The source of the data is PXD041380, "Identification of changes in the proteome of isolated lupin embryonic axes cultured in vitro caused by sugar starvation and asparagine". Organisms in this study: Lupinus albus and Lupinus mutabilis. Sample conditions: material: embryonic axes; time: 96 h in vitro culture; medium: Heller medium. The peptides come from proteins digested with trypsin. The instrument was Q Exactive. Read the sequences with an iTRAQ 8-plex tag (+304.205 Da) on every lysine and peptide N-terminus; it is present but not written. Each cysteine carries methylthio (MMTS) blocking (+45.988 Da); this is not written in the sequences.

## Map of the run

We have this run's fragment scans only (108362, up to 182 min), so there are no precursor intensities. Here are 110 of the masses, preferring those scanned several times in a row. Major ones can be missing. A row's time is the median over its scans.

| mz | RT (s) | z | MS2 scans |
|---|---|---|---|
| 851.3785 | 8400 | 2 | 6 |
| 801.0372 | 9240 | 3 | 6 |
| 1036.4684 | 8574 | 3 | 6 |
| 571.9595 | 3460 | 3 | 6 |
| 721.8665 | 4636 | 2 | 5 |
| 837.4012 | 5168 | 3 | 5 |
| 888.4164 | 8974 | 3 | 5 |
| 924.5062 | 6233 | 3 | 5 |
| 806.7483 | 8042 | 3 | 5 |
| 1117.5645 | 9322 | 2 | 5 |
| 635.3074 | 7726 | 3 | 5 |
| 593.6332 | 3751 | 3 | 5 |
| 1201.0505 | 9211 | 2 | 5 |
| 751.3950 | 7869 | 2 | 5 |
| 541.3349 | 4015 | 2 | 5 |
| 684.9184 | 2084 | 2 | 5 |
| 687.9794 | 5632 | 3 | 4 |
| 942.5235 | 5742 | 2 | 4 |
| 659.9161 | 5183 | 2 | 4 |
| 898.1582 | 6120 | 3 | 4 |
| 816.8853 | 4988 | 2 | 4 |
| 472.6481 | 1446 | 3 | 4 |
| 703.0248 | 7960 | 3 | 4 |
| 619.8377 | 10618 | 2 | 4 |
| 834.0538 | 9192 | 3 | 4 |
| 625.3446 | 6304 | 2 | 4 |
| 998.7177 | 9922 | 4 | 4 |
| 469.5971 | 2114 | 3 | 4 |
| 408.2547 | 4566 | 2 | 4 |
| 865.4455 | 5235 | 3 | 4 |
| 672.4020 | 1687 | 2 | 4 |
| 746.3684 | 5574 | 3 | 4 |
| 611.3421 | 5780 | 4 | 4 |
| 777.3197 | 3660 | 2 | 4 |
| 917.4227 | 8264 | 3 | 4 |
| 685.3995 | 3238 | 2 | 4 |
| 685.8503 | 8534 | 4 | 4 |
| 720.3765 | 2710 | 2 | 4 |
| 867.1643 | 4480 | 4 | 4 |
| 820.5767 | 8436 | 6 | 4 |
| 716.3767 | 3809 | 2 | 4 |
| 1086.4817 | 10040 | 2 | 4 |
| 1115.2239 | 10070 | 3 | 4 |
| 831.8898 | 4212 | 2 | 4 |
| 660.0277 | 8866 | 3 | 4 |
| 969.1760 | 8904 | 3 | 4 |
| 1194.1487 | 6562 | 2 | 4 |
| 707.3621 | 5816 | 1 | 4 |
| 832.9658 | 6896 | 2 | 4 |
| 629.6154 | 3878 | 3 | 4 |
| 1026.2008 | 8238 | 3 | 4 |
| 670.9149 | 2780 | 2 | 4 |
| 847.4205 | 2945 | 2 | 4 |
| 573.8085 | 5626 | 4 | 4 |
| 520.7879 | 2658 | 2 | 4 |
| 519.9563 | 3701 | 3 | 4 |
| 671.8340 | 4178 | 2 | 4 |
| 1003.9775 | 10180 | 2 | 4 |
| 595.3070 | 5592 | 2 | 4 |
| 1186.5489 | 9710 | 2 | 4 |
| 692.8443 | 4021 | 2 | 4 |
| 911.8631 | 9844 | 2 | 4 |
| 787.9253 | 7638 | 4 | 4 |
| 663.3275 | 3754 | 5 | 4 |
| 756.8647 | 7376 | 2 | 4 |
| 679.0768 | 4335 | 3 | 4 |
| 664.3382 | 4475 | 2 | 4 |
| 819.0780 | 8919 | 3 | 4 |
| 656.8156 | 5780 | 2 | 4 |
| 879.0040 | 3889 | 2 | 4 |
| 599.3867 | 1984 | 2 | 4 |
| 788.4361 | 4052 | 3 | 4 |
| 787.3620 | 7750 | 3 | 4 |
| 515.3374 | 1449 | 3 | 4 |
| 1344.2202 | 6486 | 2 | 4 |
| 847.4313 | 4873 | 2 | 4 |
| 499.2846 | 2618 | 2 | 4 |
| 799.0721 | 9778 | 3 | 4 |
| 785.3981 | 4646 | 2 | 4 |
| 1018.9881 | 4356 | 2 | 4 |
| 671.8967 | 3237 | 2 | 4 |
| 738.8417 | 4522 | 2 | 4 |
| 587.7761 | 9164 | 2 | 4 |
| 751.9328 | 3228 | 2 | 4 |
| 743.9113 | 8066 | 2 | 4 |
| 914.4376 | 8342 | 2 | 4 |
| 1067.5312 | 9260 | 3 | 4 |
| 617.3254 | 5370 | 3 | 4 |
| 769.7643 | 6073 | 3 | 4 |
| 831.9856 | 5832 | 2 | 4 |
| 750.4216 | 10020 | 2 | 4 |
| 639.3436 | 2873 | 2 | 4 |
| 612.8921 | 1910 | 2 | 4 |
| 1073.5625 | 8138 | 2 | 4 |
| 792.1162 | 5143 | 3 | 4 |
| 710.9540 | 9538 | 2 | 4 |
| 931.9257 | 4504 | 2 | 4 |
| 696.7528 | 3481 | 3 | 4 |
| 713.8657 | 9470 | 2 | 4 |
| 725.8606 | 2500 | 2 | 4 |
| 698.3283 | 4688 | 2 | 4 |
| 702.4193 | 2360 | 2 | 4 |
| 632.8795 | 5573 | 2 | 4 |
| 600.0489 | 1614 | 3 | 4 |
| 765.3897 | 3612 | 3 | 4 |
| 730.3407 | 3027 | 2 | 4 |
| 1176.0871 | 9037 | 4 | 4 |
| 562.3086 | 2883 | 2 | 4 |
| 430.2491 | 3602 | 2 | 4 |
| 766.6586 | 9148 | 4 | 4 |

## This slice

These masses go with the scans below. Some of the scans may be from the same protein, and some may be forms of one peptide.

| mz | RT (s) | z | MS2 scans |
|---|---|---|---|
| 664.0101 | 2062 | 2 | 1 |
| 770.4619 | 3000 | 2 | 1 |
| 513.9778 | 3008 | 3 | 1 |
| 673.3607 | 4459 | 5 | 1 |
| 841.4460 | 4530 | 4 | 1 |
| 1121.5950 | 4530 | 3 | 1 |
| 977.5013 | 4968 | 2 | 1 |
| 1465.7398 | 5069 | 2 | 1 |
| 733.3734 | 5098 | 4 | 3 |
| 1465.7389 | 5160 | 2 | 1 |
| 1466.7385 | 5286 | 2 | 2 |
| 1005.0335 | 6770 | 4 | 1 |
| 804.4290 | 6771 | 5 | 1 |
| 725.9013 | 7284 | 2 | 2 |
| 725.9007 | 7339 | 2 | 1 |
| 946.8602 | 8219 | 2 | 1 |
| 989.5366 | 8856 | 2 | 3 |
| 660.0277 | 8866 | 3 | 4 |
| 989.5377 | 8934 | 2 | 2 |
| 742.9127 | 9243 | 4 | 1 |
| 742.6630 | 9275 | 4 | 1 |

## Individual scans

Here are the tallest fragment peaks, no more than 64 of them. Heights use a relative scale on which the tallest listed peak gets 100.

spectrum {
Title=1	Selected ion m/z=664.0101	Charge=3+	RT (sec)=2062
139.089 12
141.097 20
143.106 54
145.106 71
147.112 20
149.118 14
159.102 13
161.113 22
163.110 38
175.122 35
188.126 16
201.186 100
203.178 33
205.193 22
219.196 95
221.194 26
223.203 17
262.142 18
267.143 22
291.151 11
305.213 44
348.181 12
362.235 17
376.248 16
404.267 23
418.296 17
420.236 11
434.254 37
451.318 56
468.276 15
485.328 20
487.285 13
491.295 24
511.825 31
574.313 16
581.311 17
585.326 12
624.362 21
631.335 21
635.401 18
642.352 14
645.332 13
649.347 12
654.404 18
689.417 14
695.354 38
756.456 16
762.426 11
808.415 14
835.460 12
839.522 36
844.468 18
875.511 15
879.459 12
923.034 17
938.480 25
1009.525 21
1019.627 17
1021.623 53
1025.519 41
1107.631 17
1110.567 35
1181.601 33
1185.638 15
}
Leading candidate: EM[Oxidation]NIATANEAHQLAR at M+1 [80%]
Peak annotations:
mz,ion
175.122,y1
624.362,y5
938.480,y8
1009.525,y9
1110.567,y10
1181.601,y11
434.254,b1
808.415,b4
879.459,b5
631.335,b3-CH4SO
305.213,intact tag

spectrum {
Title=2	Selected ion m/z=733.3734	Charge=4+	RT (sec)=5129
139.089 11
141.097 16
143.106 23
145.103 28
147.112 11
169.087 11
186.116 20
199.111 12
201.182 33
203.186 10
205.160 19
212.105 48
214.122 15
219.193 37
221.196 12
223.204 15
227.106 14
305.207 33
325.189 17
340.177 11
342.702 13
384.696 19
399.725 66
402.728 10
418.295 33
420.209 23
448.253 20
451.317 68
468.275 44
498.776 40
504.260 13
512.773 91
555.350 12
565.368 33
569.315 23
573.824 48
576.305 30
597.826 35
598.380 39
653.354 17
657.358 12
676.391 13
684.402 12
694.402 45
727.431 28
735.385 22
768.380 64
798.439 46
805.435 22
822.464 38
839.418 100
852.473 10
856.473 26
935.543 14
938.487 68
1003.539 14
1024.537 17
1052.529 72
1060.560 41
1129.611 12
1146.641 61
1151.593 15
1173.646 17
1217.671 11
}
Leading candidate: YGQDAVNVGDEGGFAPNIQENK [99%]
Peak annotations:
mz,ion
451.317,y1
694.402,y3
822.464,y4
935.543,y5
1146.641,y7
573.824,y7^2
1217.671,y8
468.275,b1
653.354,b3
768.380,b4
839.418,b5
938.487,b6
1052.529,b7
1151.593,b8
676.391,y3-H2O
805.435,y4-NH3
402.728,y4-H2O^2
1129.611,y7-NH3
1024.537,a7
325.189,int. PNI

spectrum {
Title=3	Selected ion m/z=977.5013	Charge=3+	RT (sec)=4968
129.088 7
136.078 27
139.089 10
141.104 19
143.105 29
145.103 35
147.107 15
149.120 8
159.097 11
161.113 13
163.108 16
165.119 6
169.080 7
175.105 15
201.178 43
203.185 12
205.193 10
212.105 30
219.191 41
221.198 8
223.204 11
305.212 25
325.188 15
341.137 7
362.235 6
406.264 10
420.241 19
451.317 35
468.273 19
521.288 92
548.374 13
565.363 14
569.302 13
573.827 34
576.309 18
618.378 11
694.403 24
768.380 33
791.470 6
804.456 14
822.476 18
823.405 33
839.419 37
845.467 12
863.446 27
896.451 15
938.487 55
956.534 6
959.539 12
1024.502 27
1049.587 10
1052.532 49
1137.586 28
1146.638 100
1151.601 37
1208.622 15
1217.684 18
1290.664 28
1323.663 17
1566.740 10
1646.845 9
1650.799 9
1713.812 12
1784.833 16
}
Same neutral mass as scan 2, at another charge, but 3 min earlier. Recurring here: scan 2's b7, b8, y1, y3, y4, y7, y7^2 and y8.
Leading candidate: YGQDAVNVGDEGGFAPNIQENK [99%]
Peak annotations:
mz,ion
451.317,y1
565.363,y2
694.403,y3
822.476,y4
1049.587,y6
1146.638,y7
573.827,y7^2
1217.684,y8
468.273,b1
768.380,b4
839.419,b5
938.487,b6
1052.532,b7
1151.601,b8
1208.622,b9
1323.663,b10
1566.740,b13
1713.812,b14
1784.833,b15
804.456,y4-H2O
212.105,int. PN
325.188,int. PNI
136.078,immonium Y
305.212,intact tag

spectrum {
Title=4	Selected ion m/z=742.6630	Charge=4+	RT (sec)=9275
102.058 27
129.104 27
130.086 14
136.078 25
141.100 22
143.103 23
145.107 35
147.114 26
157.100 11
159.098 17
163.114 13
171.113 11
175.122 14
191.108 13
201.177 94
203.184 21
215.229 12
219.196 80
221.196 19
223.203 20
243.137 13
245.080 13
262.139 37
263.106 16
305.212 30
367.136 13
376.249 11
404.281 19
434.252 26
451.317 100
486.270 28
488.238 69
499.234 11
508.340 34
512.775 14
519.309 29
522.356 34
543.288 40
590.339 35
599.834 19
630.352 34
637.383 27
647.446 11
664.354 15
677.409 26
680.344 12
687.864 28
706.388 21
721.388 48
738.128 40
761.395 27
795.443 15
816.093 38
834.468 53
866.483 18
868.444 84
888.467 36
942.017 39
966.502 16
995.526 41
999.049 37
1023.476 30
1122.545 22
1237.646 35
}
Leading candidate: VDAMLHNLEKEIDDVDAK [99%]
Peak annotations:
mz,ion
451.317,y1
522.356,y2
637.383,y3
966.502,y6
999.049,y12^2
404.281,b1
519.309,b2
590.339,b3
721.388,b4
834.468,b5
486.270,b6^2
543.288,b7^2
599.834,b8^2
664.354,b9^2
630.352,b11^3
706.388,b13^3
816.093,b16^3
305.212,intact tag

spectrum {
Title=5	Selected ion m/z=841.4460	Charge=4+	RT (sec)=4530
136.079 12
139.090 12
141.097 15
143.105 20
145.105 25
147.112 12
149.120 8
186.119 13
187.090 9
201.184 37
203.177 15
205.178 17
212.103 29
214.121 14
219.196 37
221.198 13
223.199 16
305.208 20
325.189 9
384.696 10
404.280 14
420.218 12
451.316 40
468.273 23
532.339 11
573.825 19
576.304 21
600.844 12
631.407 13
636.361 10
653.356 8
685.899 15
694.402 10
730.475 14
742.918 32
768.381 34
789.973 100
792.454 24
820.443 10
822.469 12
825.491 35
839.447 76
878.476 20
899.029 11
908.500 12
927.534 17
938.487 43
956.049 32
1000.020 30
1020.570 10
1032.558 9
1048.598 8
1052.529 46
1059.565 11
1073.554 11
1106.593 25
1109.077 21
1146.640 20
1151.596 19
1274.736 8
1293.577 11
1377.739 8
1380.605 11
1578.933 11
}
Compared with scan 3, this peptide measures about 432.27 Da heavier. The peaks in common include scan 3's y1, y3, y4, y7 and y7^2.
Leading candidate: KYGQDAVNVGDEGGFAPNIQENK [99%]
Peak annotations:
mz,ion
451.316,y1
694.402,y3
822.469,y4
468.273,y5^2
1146.640,y7
573.825,y7^2
600.844,b5^2
636.361,b6^2
685.899,b7^2
742.918,b8^2
792.454,b9^2
878.476,b11^2
1000.020,b14^2
1073.554,b15^2
1109.077,b16^2
1032.558,y6-NH3
325.189,int. PNI

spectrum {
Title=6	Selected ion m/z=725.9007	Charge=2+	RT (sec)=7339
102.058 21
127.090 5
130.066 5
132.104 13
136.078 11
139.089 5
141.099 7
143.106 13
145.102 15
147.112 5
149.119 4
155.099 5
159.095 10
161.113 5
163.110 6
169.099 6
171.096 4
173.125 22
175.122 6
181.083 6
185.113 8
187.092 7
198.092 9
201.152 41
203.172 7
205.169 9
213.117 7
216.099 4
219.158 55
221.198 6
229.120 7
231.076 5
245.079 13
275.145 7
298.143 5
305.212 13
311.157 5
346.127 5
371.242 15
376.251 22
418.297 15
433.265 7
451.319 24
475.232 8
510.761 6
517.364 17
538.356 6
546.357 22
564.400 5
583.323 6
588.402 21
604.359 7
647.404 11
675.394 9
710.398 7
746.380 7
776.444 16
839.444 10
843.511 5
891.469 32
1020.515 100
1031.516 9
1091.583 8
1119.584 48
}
Leading candidate: AGLTEDEVLSL [99%]
Peak annotations:
mz,ion
132.104,y1
376.251,b1
433.265,b2
546.357,b3
647.404,b4
776.444,b5
891.469,b6
1020.515,b7
1119.584,b8
1091.583,a8
346.127,int. TED
305.212,intact tag

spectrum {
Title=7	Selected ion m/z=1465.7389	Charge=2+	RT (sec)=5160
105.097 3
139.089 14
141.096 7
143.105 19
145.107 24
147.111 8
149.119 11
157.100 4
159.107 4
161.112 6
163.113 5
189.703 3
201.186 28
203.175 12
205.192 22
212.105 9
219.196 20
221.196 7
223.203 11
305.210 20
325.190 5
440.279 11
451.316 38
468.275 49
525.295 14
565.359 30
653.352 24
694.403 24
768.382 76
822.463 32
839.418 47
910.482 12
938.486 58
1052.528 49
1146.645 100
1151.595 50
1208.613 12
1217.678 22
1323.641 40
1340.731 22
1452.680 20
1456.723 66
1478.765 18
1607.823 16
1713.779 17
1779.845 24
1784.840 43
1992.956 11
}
The same neutral mass as scan 2, in a different charge state. Shared peaks include that scan's b6, b7, b8, y1, y3, y4, y7 and y8.
Leading candidate: YGQDAVNVGDEGGFAPNIQENK [99%]
Peak annotations:
mz,ion
451.316,y1
565.359,y2
694.403,y3
822.463,y4
1146.645,y7
1217.678,y8
1478.765,y11
1607.823,y12
1992.956,y16
468.275,b1
525.295,b2
653.352,b3
768.382,b4
839.418,b5
938.486,b6
1052.528,b7
1151.595,b8
1208.613,b9
1323.641,b10
1452.680,b11
1713.779,b14
1784.840,b15
440.279,a1
1456.723,p-H2O^2
305.210,intact tag

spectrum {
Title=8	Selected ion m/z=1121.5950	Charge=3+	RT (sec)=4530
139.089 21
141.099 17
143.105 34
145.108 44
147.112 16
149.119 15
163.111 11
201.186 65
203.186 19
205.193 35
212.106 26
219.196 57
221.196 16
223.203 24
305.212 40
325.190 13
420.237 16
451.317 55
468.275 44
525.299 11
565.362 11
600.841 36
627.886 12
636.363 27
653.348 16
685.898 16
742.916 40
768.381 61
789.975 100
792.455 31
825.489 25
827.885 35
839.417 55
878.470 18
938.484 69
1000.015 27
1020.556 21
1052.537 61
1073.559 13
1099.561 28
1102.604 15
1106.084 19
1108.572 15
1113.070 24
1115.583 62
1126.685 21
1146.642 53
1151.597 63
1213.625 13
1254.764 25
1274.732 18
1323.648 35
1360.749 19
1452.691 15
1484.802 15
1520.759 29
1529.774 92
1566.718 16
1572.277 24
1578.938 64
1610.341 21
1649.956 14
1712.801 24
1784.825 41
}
Same neutral mass as scan 5, in a different charge state and at about the same time. Recurring here: that scan's b8^2, b9^2, b11^2, b14^2, b15^2, y1, y5^2 and y7.
Leading candidate: KYGQDAVNVGDEGGFAPNIQENK [99%]
Peak annotations:
mz,ion
451.317,y1
565.362,y2
468.275,y5^2
525.299,y6^2
1146.642,y7
600.841,b5^2
636.363,b6^2
685.898,b7^2
742.916,b8^2
792.455,b9^2
878.470,b11^2
1000.015,b14^2
1073.559,b15^2
1115.583,p-H2O^3
305.212,intact tag

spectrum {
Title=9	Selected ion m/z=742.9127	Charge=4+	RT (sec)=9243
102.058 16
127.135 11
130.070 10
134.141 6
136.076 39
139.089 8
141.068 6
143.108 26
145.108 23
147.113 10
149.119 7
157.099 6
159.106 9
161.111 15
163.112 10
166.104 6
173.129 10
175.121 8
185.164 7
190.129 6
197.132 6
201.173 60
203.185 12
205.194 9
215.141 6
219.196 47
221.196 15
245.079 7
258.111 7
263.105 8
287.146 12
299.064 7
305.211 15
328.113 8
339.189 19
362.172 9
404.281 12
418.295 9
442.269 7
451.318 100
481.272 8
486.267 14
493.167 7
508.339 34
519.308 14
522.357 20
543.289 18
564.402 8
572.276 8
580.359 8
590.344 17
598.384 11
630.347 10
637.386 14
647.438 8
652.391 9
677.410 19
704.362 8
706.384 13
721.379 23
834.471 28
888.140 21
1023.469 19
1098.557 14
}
Leading candidate: VDAMLHNLEKEIDDVDAK at M+1 [99%]
Peak annotations:
mz,ion
451.318,y1
522.357,y2
637.386,y3
404.281,b1
519.308,b2
590.344,b3
721.379,b4
834.471,b5
486.267,b6^2
543.289,b7^2
630.347,b11^3
706.384,b13^3
305.211,intact tag

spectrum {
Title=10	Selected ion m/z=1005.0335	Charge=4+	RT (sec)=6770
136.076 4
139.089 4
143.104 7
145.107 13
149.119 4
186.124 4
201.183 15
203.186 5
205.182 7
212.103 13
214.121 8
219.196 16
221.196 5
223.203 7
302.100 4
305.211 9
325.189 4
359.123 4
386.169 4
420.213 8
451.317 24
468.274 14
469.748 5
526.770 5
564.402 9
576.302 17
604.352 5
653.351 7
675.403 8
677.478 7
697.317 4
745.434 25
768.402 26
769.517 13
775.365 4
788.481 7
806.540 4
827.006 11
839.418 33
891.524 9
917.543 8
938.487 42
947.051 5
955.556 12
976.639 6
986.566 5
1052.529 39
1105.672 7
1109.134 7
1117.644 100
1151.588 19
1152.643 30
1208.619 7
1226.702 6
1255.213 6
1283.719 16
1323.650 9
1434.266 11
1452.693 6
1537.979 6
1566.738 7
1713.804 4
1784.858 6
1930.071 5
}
Compared with scan 3, this peptide measures about 1086.62 Da heavier. The peaks in common include that scan's b7, b8, b9, b10, b13, b14, b15 and y1.
Leading candidate: YGQDAVNVGDEGGFAPNIQENKEGLELLK [99%]
Peak annotations:
mz,ion
451.317,y1
564.402,y2
677.478,y3
806.540,y4
976.639,y6
1105.672,y7
1537.979,y8
468.274,b1
653.351,b3
839.418,b5
938.487,b6
1052.529,b7
1151.588,b8
1208.619,b9
1323.650,b10
1452.693,b11
1566.738,b13
1713.804,b14
1784.858,b15
302.100,int. GDE
325.189,int. PNI
386.169,int. NVGD
136.076,immonium Y
305.211,intact tag

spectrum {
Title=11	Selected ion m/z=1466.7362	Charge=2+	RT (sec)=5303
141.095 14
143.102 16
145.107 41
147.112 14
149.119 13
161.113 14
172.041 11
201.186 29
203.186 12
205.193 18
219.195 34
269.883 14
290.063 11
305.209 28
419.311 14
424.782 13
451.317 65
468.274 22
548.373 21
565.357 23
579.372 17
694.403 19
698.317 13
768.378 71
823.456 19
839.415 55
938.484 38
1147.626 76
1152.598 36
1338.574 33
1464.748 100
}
Leading candidate: YGQDAVNVGDEGGFAPNIQ[Deamidated]ENK at M+1 [85%]
Peak annotations:
mz,ion
451.317,y1
565.357,y2
694.403,y3
1147.626,y7
468.274,b1
768.378,b4
839.415,b5
938.484,b6
305.209,intact tag

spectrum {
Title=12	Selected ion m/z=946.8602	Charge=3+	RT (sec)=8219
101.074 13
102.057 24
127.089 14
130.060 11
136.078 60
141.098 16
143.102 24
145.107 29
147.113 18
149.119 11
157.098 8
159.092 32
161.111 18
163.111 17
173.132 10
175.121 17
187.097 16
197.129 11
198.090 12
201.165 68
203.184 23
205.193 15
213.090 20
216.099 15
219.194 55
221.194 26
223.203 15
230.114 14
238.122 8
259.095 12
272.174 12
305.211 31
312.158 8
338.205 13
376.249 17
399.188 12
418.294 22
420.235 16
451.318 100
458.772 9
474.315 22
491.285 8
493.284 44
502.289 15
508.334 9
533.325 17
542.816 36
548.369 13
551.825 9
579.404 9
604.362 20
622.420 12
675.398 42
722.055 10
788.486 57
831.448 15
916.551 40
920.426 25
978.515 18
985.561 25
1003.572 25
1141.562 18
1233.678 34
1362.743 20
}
Leading candidate: LQ[Deamidated]QLQSKACQASQFIGK at M+1 [20%]; or LQQ[Deamidated]LQSKACQASQ[Deamidated]FIGK [15%]; or LQQ[Deamidated]LQSKACQ[Deamidated]ASQFIGK [10%]; or LQ[Deamidated]QLQSKACQASQ[Deamidated]FIGK [10%]
Peak annotations, assuming the first:
mz,ion
451.318,y1
508.334,y2
418.294,b1
675.398,b3
788.486,b4
916.551,b5
1003.572,b6
985.561,b6-H2O
305.211,intact tag

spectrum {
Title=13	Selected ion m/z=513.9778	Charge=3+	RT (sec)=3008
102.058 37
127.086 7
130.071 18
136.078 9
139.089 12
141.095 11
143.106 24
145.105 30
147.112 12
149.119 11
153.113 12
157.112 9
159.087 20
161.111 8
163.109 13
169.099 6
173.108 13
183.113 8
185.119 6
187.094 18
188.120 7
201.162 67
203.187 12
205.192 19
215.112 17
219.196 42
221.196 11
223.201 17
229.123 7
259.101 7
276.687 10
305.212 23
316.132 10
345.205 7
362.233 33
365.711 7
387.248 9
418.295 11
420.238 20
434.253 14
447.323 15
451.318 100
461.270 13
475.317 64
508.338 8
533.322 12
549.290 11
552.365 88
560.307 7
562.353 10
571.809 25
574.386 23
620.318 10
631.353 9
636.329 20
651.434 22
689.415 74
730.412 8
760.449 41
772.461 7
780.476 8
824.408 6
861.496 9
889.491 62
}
Leading candidate: GLVDAEVTK [99%]
Peak annotations:
mz,ion
451.318,y1
552.365,y2
276.687,y2^2
651.434,y3
780.476,y4
362.233,b1
475.317,b2
574.386,b3
689.415,b4
760.449,b5
889.491,b6
447.323,a2
861.496,a6
305.212,intact tag

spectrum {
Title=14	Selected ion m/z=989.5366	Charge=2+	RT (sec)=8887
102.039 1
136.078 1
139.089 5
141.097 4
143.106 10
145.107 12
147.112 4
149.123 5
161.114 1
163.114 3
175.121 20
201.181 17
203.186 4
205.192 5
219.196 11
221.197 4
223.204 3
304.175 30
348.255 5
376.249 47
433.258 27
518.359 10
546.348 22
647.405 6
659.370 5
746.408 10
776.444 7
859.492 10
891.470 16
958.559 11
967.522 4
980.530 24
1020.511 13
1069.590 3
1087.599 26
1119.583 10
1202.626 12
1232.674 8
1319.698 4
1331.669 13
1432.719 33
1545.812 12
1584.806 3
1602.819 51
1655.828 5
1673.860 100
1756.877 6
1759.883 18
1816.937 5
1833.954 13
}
Against scan 6, this peptide measures about 527.27 Da heavier. Shared peaks include scan 6's b1, b3, b4, b5, b6, b7 and b8. Moved by the same mass: scan 6's y1 to 659.370 (y5 here).
Leading candidate: AGLTEDEVLSLIEER [99%]
Peak annotations:
mz,ion
175.121,y1
659.370,y5
746.408,y6
859.492,y7
958.559,y8
1087.599,y9
1202.626,y10
1331.669,y11
1432.719,y12
1545.812,y13
1602.819,y14
376.249,b1
546.348,b3
647.405,b4
776.444,b5
891.470,b6
1020.511,b7
1119.583,b8
1232.674,b9
1319.698,b10
1069.590,y9-H2O
1584.806,y14-H2O
348.255,a1
518.359,a3
980.530,p-H2O^2

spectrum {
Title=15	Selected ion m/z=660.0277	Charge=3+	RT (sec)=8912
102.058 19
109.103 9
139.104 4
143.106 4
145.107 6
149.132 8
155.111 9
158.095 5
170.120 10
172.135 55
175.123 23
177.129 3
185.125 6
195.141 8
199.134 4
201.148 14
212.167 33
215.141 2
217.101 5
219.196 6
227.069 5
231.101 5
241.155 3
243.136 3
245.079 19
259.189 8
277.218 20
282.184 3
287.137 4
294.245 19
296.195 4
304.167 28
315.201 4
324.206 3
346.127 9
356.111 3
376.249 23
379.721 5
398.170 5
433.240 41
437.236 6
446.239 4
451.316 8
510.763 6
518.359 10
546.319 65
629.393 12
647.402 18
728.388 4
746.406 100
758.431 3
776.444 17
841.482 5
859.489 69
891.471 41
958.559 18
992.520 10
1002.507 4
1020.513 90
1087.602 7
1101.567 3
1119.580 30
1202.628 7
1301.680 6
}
The same neutral mass as scan 14, at another charge and at about the same time. The peaks in common include scan 14's b6, b7, b8, y6, y7, y8, y9 and y10.
Leading candidate: AGLTEDEVLSLIEER [99%]
Peak annotations:
mz,ion
746.406,y6
859.489,y7
958.559,y8
1087.602,y9
1202.628,y10
376.249,b1
647.402,b4
776.444,b5
891.471,b6
1020.513,b7
1119.580,b8
158.095,y1-NH3
287.137,y2-NH3
728.388,y6-H2O
841.482,y7-H2O
629.393,b4-H2O
758.431,b5-H2O
1002.507,b7-H2O
1101.567,b8-H2O
1301.680,b10-H2O
518.359,a3
992.520,a7
215.141,int. LT
243.136,int. IE
245.079,int. ED
346.127,int. TED

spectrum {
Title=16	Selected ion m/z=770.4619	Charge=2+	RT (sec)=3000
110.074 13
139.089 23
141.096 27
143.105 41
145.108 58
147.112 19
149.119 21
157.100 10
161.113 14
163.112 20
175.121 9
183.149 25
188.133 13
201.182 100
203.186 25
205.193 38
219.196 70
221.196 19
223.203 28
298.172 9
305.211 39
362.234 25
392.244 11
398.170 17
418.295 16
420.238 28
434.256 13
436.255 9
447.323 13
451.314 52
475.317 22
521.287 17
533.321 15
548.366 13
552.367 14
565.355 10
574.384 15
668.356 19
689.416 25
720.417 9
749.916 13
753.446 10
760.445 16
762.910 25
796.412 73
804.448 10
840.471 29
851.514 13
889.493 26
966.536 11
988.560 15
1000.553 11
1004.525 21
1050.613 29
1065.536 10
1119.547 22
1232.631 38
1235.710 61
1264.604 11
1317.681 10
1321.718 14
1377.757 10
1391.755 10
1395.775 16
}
Same neutral mass as scan 13, at another charge and at about the same time. The peaks in common include that scan's b1, b2, b3, b4, b5, b6, y1 and y2.
Leading candidate: GLVDAEVTK [99%]
Peak annotations:
mz,ion
451.314,y1
552.367,y2
851.514,y5
966.536,y6
362.234,b1
475.317,b2
574.384,b3
689.416,b4
760.445,b5
889.493,b6
988.560,b7
447.323,a2
305.211,intact tag

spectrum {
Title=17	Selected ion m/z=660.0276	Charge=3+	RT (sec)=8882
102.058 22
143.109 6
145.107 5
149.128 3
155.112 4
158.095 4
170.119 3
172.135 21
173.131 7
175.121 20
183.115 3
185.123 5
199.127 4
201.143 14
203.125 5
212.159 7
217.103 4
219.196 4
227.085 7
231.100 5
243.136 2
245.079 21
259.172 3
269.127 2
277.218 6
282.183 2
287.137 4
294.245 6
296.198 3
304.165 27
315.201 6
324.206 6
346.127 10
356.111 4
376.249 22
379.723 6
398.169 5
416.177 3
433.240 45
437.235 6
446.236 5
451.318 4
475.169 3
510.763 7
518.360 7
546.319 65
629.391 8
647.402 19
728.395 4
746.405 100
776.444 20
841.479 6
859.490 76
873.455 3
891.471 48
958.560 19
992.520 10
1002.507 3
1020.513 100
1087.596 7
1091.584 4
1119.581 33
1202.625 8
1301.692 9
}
The same precursor as scan 15. Shared peaks include scan 15's b6, b7, b8, y6, y7, y8, y9 and y10.
Leading candidate: AGLTEDEVLSLIEER [99%]
Peak annotations:
mz,ion
175.121,y1
304.165,y2
217.103,y3^2
746.405,y6
859.490,y7
958.560,y8
1087.596,y9
1202.625,y10
376.249,b1
647.402,b4
776.444,b5
891.471,b6
1020.513,b7
1119.581,b8
158.095,y1-NH3
287.137,y2-NH3
416.177,y3-NH3
728.395,y6-H2O
841.479,y7-H2O
629.391,b4-H2O
873.455,b6-H2O
1002.507,b7-H2O
1301.692,b10-H2O
518.360,a3
992.520,a7
1091.584,a8
475.169,int. TEDE

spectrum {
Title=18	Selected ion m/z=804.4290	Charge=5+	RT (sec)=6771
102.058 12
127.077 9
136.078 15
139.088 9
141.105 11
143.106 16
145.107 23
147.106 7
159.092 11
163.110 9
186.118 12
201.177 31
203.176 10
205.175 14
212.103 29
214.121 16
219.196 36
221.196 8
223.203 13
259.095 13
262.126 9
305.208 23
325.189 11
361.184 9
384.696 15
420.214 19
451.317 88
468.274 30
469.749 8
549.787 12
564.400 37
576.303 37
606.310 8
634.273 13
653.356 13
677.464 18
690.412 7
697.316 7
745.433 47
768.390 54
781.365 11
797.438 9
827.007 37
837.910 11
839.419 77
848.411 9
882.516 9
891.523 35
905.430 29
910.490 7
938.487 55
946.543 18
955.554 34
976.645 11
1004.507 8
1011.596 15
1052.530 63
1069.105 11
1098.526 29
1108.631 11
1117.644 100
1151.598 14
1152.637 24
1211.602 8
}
Relative to scan 10, the neutral mass is about 1.00 Da heavier. Recurring here: scan 10's b1, b3, b5, b6, b7, b8, y1 and y2.
Leading candidate: YGQDAVNVGDEGGFAPNIQEN[Deamidated]KEGLELLK [85%]
Peak annotations:
mz,ion
451.317,y1
564.400,y2
827.007,y9^2
891.523,y10^2
955.554,y11^2
1117.644,y14^2
745.433,y14^3
468.274,b1
653.356,b3
839.419,b5
938.487,b6
1052.530,b7
1151.598,b8
882.516,y10-H2O^2
946.543,y11-H2O^2
1108.631,y14-H2O^2
910.490,a6
212.103,int. PN
325.189,int. PNI
697.316,int. PNIQEN[Deamidated]
136.078,immonium Y

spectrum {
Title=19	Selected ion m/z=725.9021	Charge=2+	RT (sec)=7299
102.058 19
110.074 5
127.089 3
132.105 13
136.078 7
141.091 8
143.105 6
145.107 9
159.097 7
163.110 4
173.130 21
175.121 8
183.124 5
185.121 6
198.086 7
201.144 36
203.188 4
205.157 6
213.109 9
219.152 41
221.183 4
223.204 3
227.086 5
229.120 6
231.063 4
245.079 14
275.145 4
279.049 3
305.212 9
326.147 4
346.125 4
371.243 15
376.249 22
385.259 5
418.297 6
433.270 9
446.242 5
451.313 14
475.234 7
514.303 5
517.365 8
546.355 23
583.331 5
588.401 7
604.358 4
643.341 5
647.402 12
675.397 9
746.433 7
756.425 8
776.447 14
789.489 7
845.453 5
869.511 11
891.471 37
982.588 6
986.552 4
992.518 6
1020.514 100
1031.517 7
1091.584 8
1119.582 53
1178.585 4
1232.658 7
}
Same precursor as scan 6. Recurring here: scan 6's b1, b2, b3, b4, b5, b6, b7 and b8.
Leading candidate: AGLTEDEVLSL [99%]
Peak annotations:
mz,ion
376.249,b1
433.270,b2
546.355,b3
647.402,b4
776.447,b5
891.471,b6
1020.514,b7
1119.582,b8
1232.658,b9
992.518,a7
1091.584,a8
346.125,int. TED
305.212,intact tag

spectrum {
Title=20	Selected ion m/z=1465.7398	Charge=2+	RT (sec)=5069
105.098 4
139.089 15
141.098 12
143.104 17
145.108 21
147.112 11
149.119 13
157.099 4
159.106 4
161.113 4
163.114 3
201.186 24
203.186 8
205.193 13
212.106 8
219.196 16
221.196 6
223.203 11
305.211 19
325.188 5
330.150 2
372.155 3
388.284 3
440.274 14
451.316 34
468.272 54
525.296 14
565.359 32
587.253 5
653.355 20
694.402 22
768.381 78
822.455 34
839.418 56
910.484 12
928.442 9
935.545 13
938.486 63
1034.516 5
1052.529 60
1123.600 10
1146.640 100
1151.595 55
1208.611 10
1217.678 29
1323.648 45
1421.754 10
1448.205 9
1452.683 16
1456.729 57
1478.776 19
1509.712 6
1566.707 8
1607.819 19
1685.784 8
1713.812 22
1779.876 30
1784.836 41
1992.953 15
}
The same neutral mass as scan 2, in a different charge state. The peaks in common include scan 2's b7, b8, y1, y3, y4, y5, y7 and y8.
Leading candidate: YGQDAVNVGDEGGFAPNIQENK [99%]
Peak annotations:
mz,ion
451.316,y1
565.359,y2
694.402,y3
822.455,y4
935.545,y5
1146.640,y7
1217.678,y8
1421.754,y10
1478.776,y11
1607.819,y12
1779.876,y14
468.272,b1
525.296,b2
653.355,b3
768.381,b4
839.418,b5
938.486,b6
1052.529,b7
1151.595,b8
1208.611,b9
1323.648,b10
1452.683,b11
1509.712,b12
1713.812,b14
1784.836,b15
1034.516,b7-H2O
1123.600,a8
1456.729,p-H2O^2
325.188,int. PNI
305.211,intact tag

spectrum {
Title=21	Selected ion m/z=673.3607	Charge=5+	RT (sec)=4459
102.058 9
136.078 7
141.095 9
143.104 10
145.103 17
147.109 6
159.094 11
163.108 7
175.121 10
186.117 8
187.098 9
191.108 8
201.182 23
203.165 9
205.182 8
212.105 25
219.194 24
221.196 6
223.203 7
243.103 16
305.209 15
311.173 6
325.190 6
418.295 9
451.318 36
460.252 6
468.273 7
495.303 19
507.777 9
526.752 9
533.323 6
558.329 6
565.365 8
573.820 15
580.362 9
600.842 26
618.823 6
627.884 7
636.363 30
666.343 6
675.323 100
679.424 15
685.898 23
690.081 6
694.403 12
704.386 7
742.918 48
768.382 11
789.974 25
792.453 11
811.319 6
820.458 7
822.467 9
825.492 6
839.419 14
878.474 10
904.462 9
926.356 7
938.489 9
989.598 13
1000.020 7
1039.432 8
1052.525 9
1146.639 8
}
Same neutral mass as scan 8, at another charge. Recurring here: that scan's b8^2, b9^2, b11^2, b14^2, y1, y2, y5^2 and y7.
Leading candidate: KYGQDAVNVGDEGGFAPNIQENK [99%]
Peak annotations:
mz,ion
451.318,y1
565.365,y2
694.403,y3
822.467,y4
468.273,y5^2
1146.639,y7
573.820,y7^2
600.842,b5^2
636.363,b6^2
685.898,b7^2
742.918,b8^2
792.453,b9^2
878.474,b11^2
1000.020,b14^2

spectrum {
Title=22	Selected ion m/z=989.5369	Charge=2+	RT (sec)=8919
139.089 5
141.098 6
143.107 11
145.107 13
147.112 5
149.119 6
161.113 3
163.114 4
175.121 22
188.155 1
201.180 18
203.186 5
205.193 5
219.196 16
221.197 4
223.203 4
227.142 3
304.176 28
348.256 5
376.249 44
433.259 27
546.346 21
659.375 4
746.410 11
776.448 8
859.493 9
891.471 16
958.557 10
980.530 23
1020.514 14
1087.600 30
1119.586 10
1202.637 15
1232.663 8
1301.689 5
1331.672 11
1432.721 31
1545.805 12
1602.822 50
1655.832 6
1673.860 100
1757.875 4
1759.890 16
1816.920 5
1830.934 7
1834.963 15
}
The same precursor as scan 14. Recurring here: scan 14's y7, y8, y9, y10, y11, y12, y13 and y14.
Leading candidate: AGLTEDEVLSLIEER [99%]
Peak annotations:
mz,ion
175.121,y1
659.375,y5
746.410,y6
859.493,y7
958.557,y8
1087.600,y9
1202.637,y10
1331.672,y11
1432.721,y12
1545.805,y13
1602.822,y14
376.249,b1
546.346,b3
776.448,b5
891.471,b6
1020.514,b7
1119.586,b8
1232.663,b9
1301.689,b10-H2O
348.256,a1
980.530,p-H2O^2

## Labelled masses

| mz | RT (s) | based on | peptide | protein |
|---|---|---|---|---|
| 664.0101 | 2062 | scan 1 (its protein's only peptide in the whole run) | EM[Oxidation]NIATANEAHQLAR at M+1 (uncertain) | Mitochondrial proton/calcium exchanger protein (A0A6A4PNA1), if the peptide is right (rests on one peptide) |
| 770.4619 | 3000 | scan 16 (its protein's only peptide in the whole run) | GLVDAEVTK | Fe2OG dioxygenase domain-containing protein (A0AAV1YKS8) (rests on one peptide) |
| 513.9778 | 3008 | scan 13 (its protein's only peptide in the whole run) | GLVDAEVTK | Fe2OG dioxygenase domain-containing protein (A0AAV1YKS8) (rests on one peptide) |
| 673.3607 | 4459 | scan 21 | KYGQDAVNVGDEGGFAPNIQENK | phosphopyruvate hydratase (A0A6A4R4F9) |
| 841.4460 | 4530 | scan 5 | KYGQDAVNVGDEGGFAPNIQENK | phosphopyruvate hydratase (A0A6A4R4F9) |
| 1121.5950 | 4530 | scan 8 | KYGQDAVNVGDEGGFAPNIQENK | phosphopyruvate hydratase (A0A6A4R4F9) |
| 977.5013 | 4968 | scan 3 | YGQDAVNVGDEGGFAPNIQENK | phosphopyruvate hydratase (A0A6A4R4F9) |
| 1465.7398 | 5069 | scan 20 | YGQDAVNVGDEGGFAPNIQENK | phosphopyruvate hydratase (A0A6A4R4F9) |
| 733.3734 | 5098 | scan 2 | YGQDAVNVGDEGGFAPNIQENK | phosphopyruvate hydratase (A0A6A4R4F9) |
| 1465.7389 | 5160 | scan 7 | YGQDAVNVGDEGGFAPNIQENK | phosphopyruvate hydratase (A0A6A4R4F9) |
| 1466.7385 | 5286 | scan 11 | YGQDAVNVGDEGGFAPNIQ[Deamidated]ENK at M+1 | phosphopyruvate hydratase (A0A6A4R4F9) |
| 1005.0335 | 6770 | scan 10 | YGQDAVNVGDEGGFAPNIQENKEGLELLK | phosphopyruvate hydratase (A0A6A4R4F9) |
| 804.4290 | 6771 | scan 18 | YGQDAVNVGDEGGFAPNIQEN[Deamidated]KEGLELLK | phosphopyruvate hydratase (A0A6A4R4F9) |
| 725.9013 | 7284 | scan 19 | AGLTEDEVLSL | cysteine--tRNA ligase (A0AAV1VTS1) |
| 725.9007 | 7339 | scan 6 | AGLTEDEVLSL | cysteine--tRNA ligase (A0AAV1VTS1) |
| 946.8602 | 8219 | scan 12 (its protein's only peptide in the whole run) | LQ[Deamidated]QLQSKACQASQFIGK at M+1 (only a guess) | Putative ATP synthase, F0 complex, subunit G (A0A6A4NK35), if the peptide is right (rests on one peptide) |
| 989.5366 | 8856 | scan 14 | AGLTEDEVLSLIEER | cysteine--tRNA ligase (A0AAV1VTS1) |
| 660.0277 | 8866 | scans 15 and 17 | AGLTEDEVLSLIEER | cysteine--tRNA ligase (A0AAV1VTS1) |
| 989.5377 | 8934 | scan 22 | AGLTEDEVLSLIEER | cysteine--tRNA ligase (A0AAV1VTS1) |
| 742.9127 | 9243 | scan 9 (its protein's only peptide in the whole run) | VDAMLHNLEKEIDDVDAK at M+1 | Mitochondrial proton/calcium exchanger protein (A0A6A4PNA1) (rests on one peptide) |
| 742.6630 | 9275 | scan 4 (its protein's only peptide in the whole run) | VDAMLHNLEKEIDDVDAK | Mitochondrial proton/calcium exchanger protein (A0A6A4PNA1) (rests on one peptide) |

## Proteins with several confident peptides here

- Scans 2, 3, 5, 7, 8, 10, 11, 18, 20 and 21: 3 peptides of phosphopyruvate hydratase (Lalb_Chr01g0018351, A0A6A4R4F9, Lupinus albus). These scans cover residues 208-237 of its 448 residues.
- Scans 6, 14, 15, 17, 19 and 22: 2 peptides of cysteine--tRNA ligase (LLUT_LOCUS1362, A0AAV1VTS1, Lupinus luteus). These scans cover residues 480-494 of its 574 residues.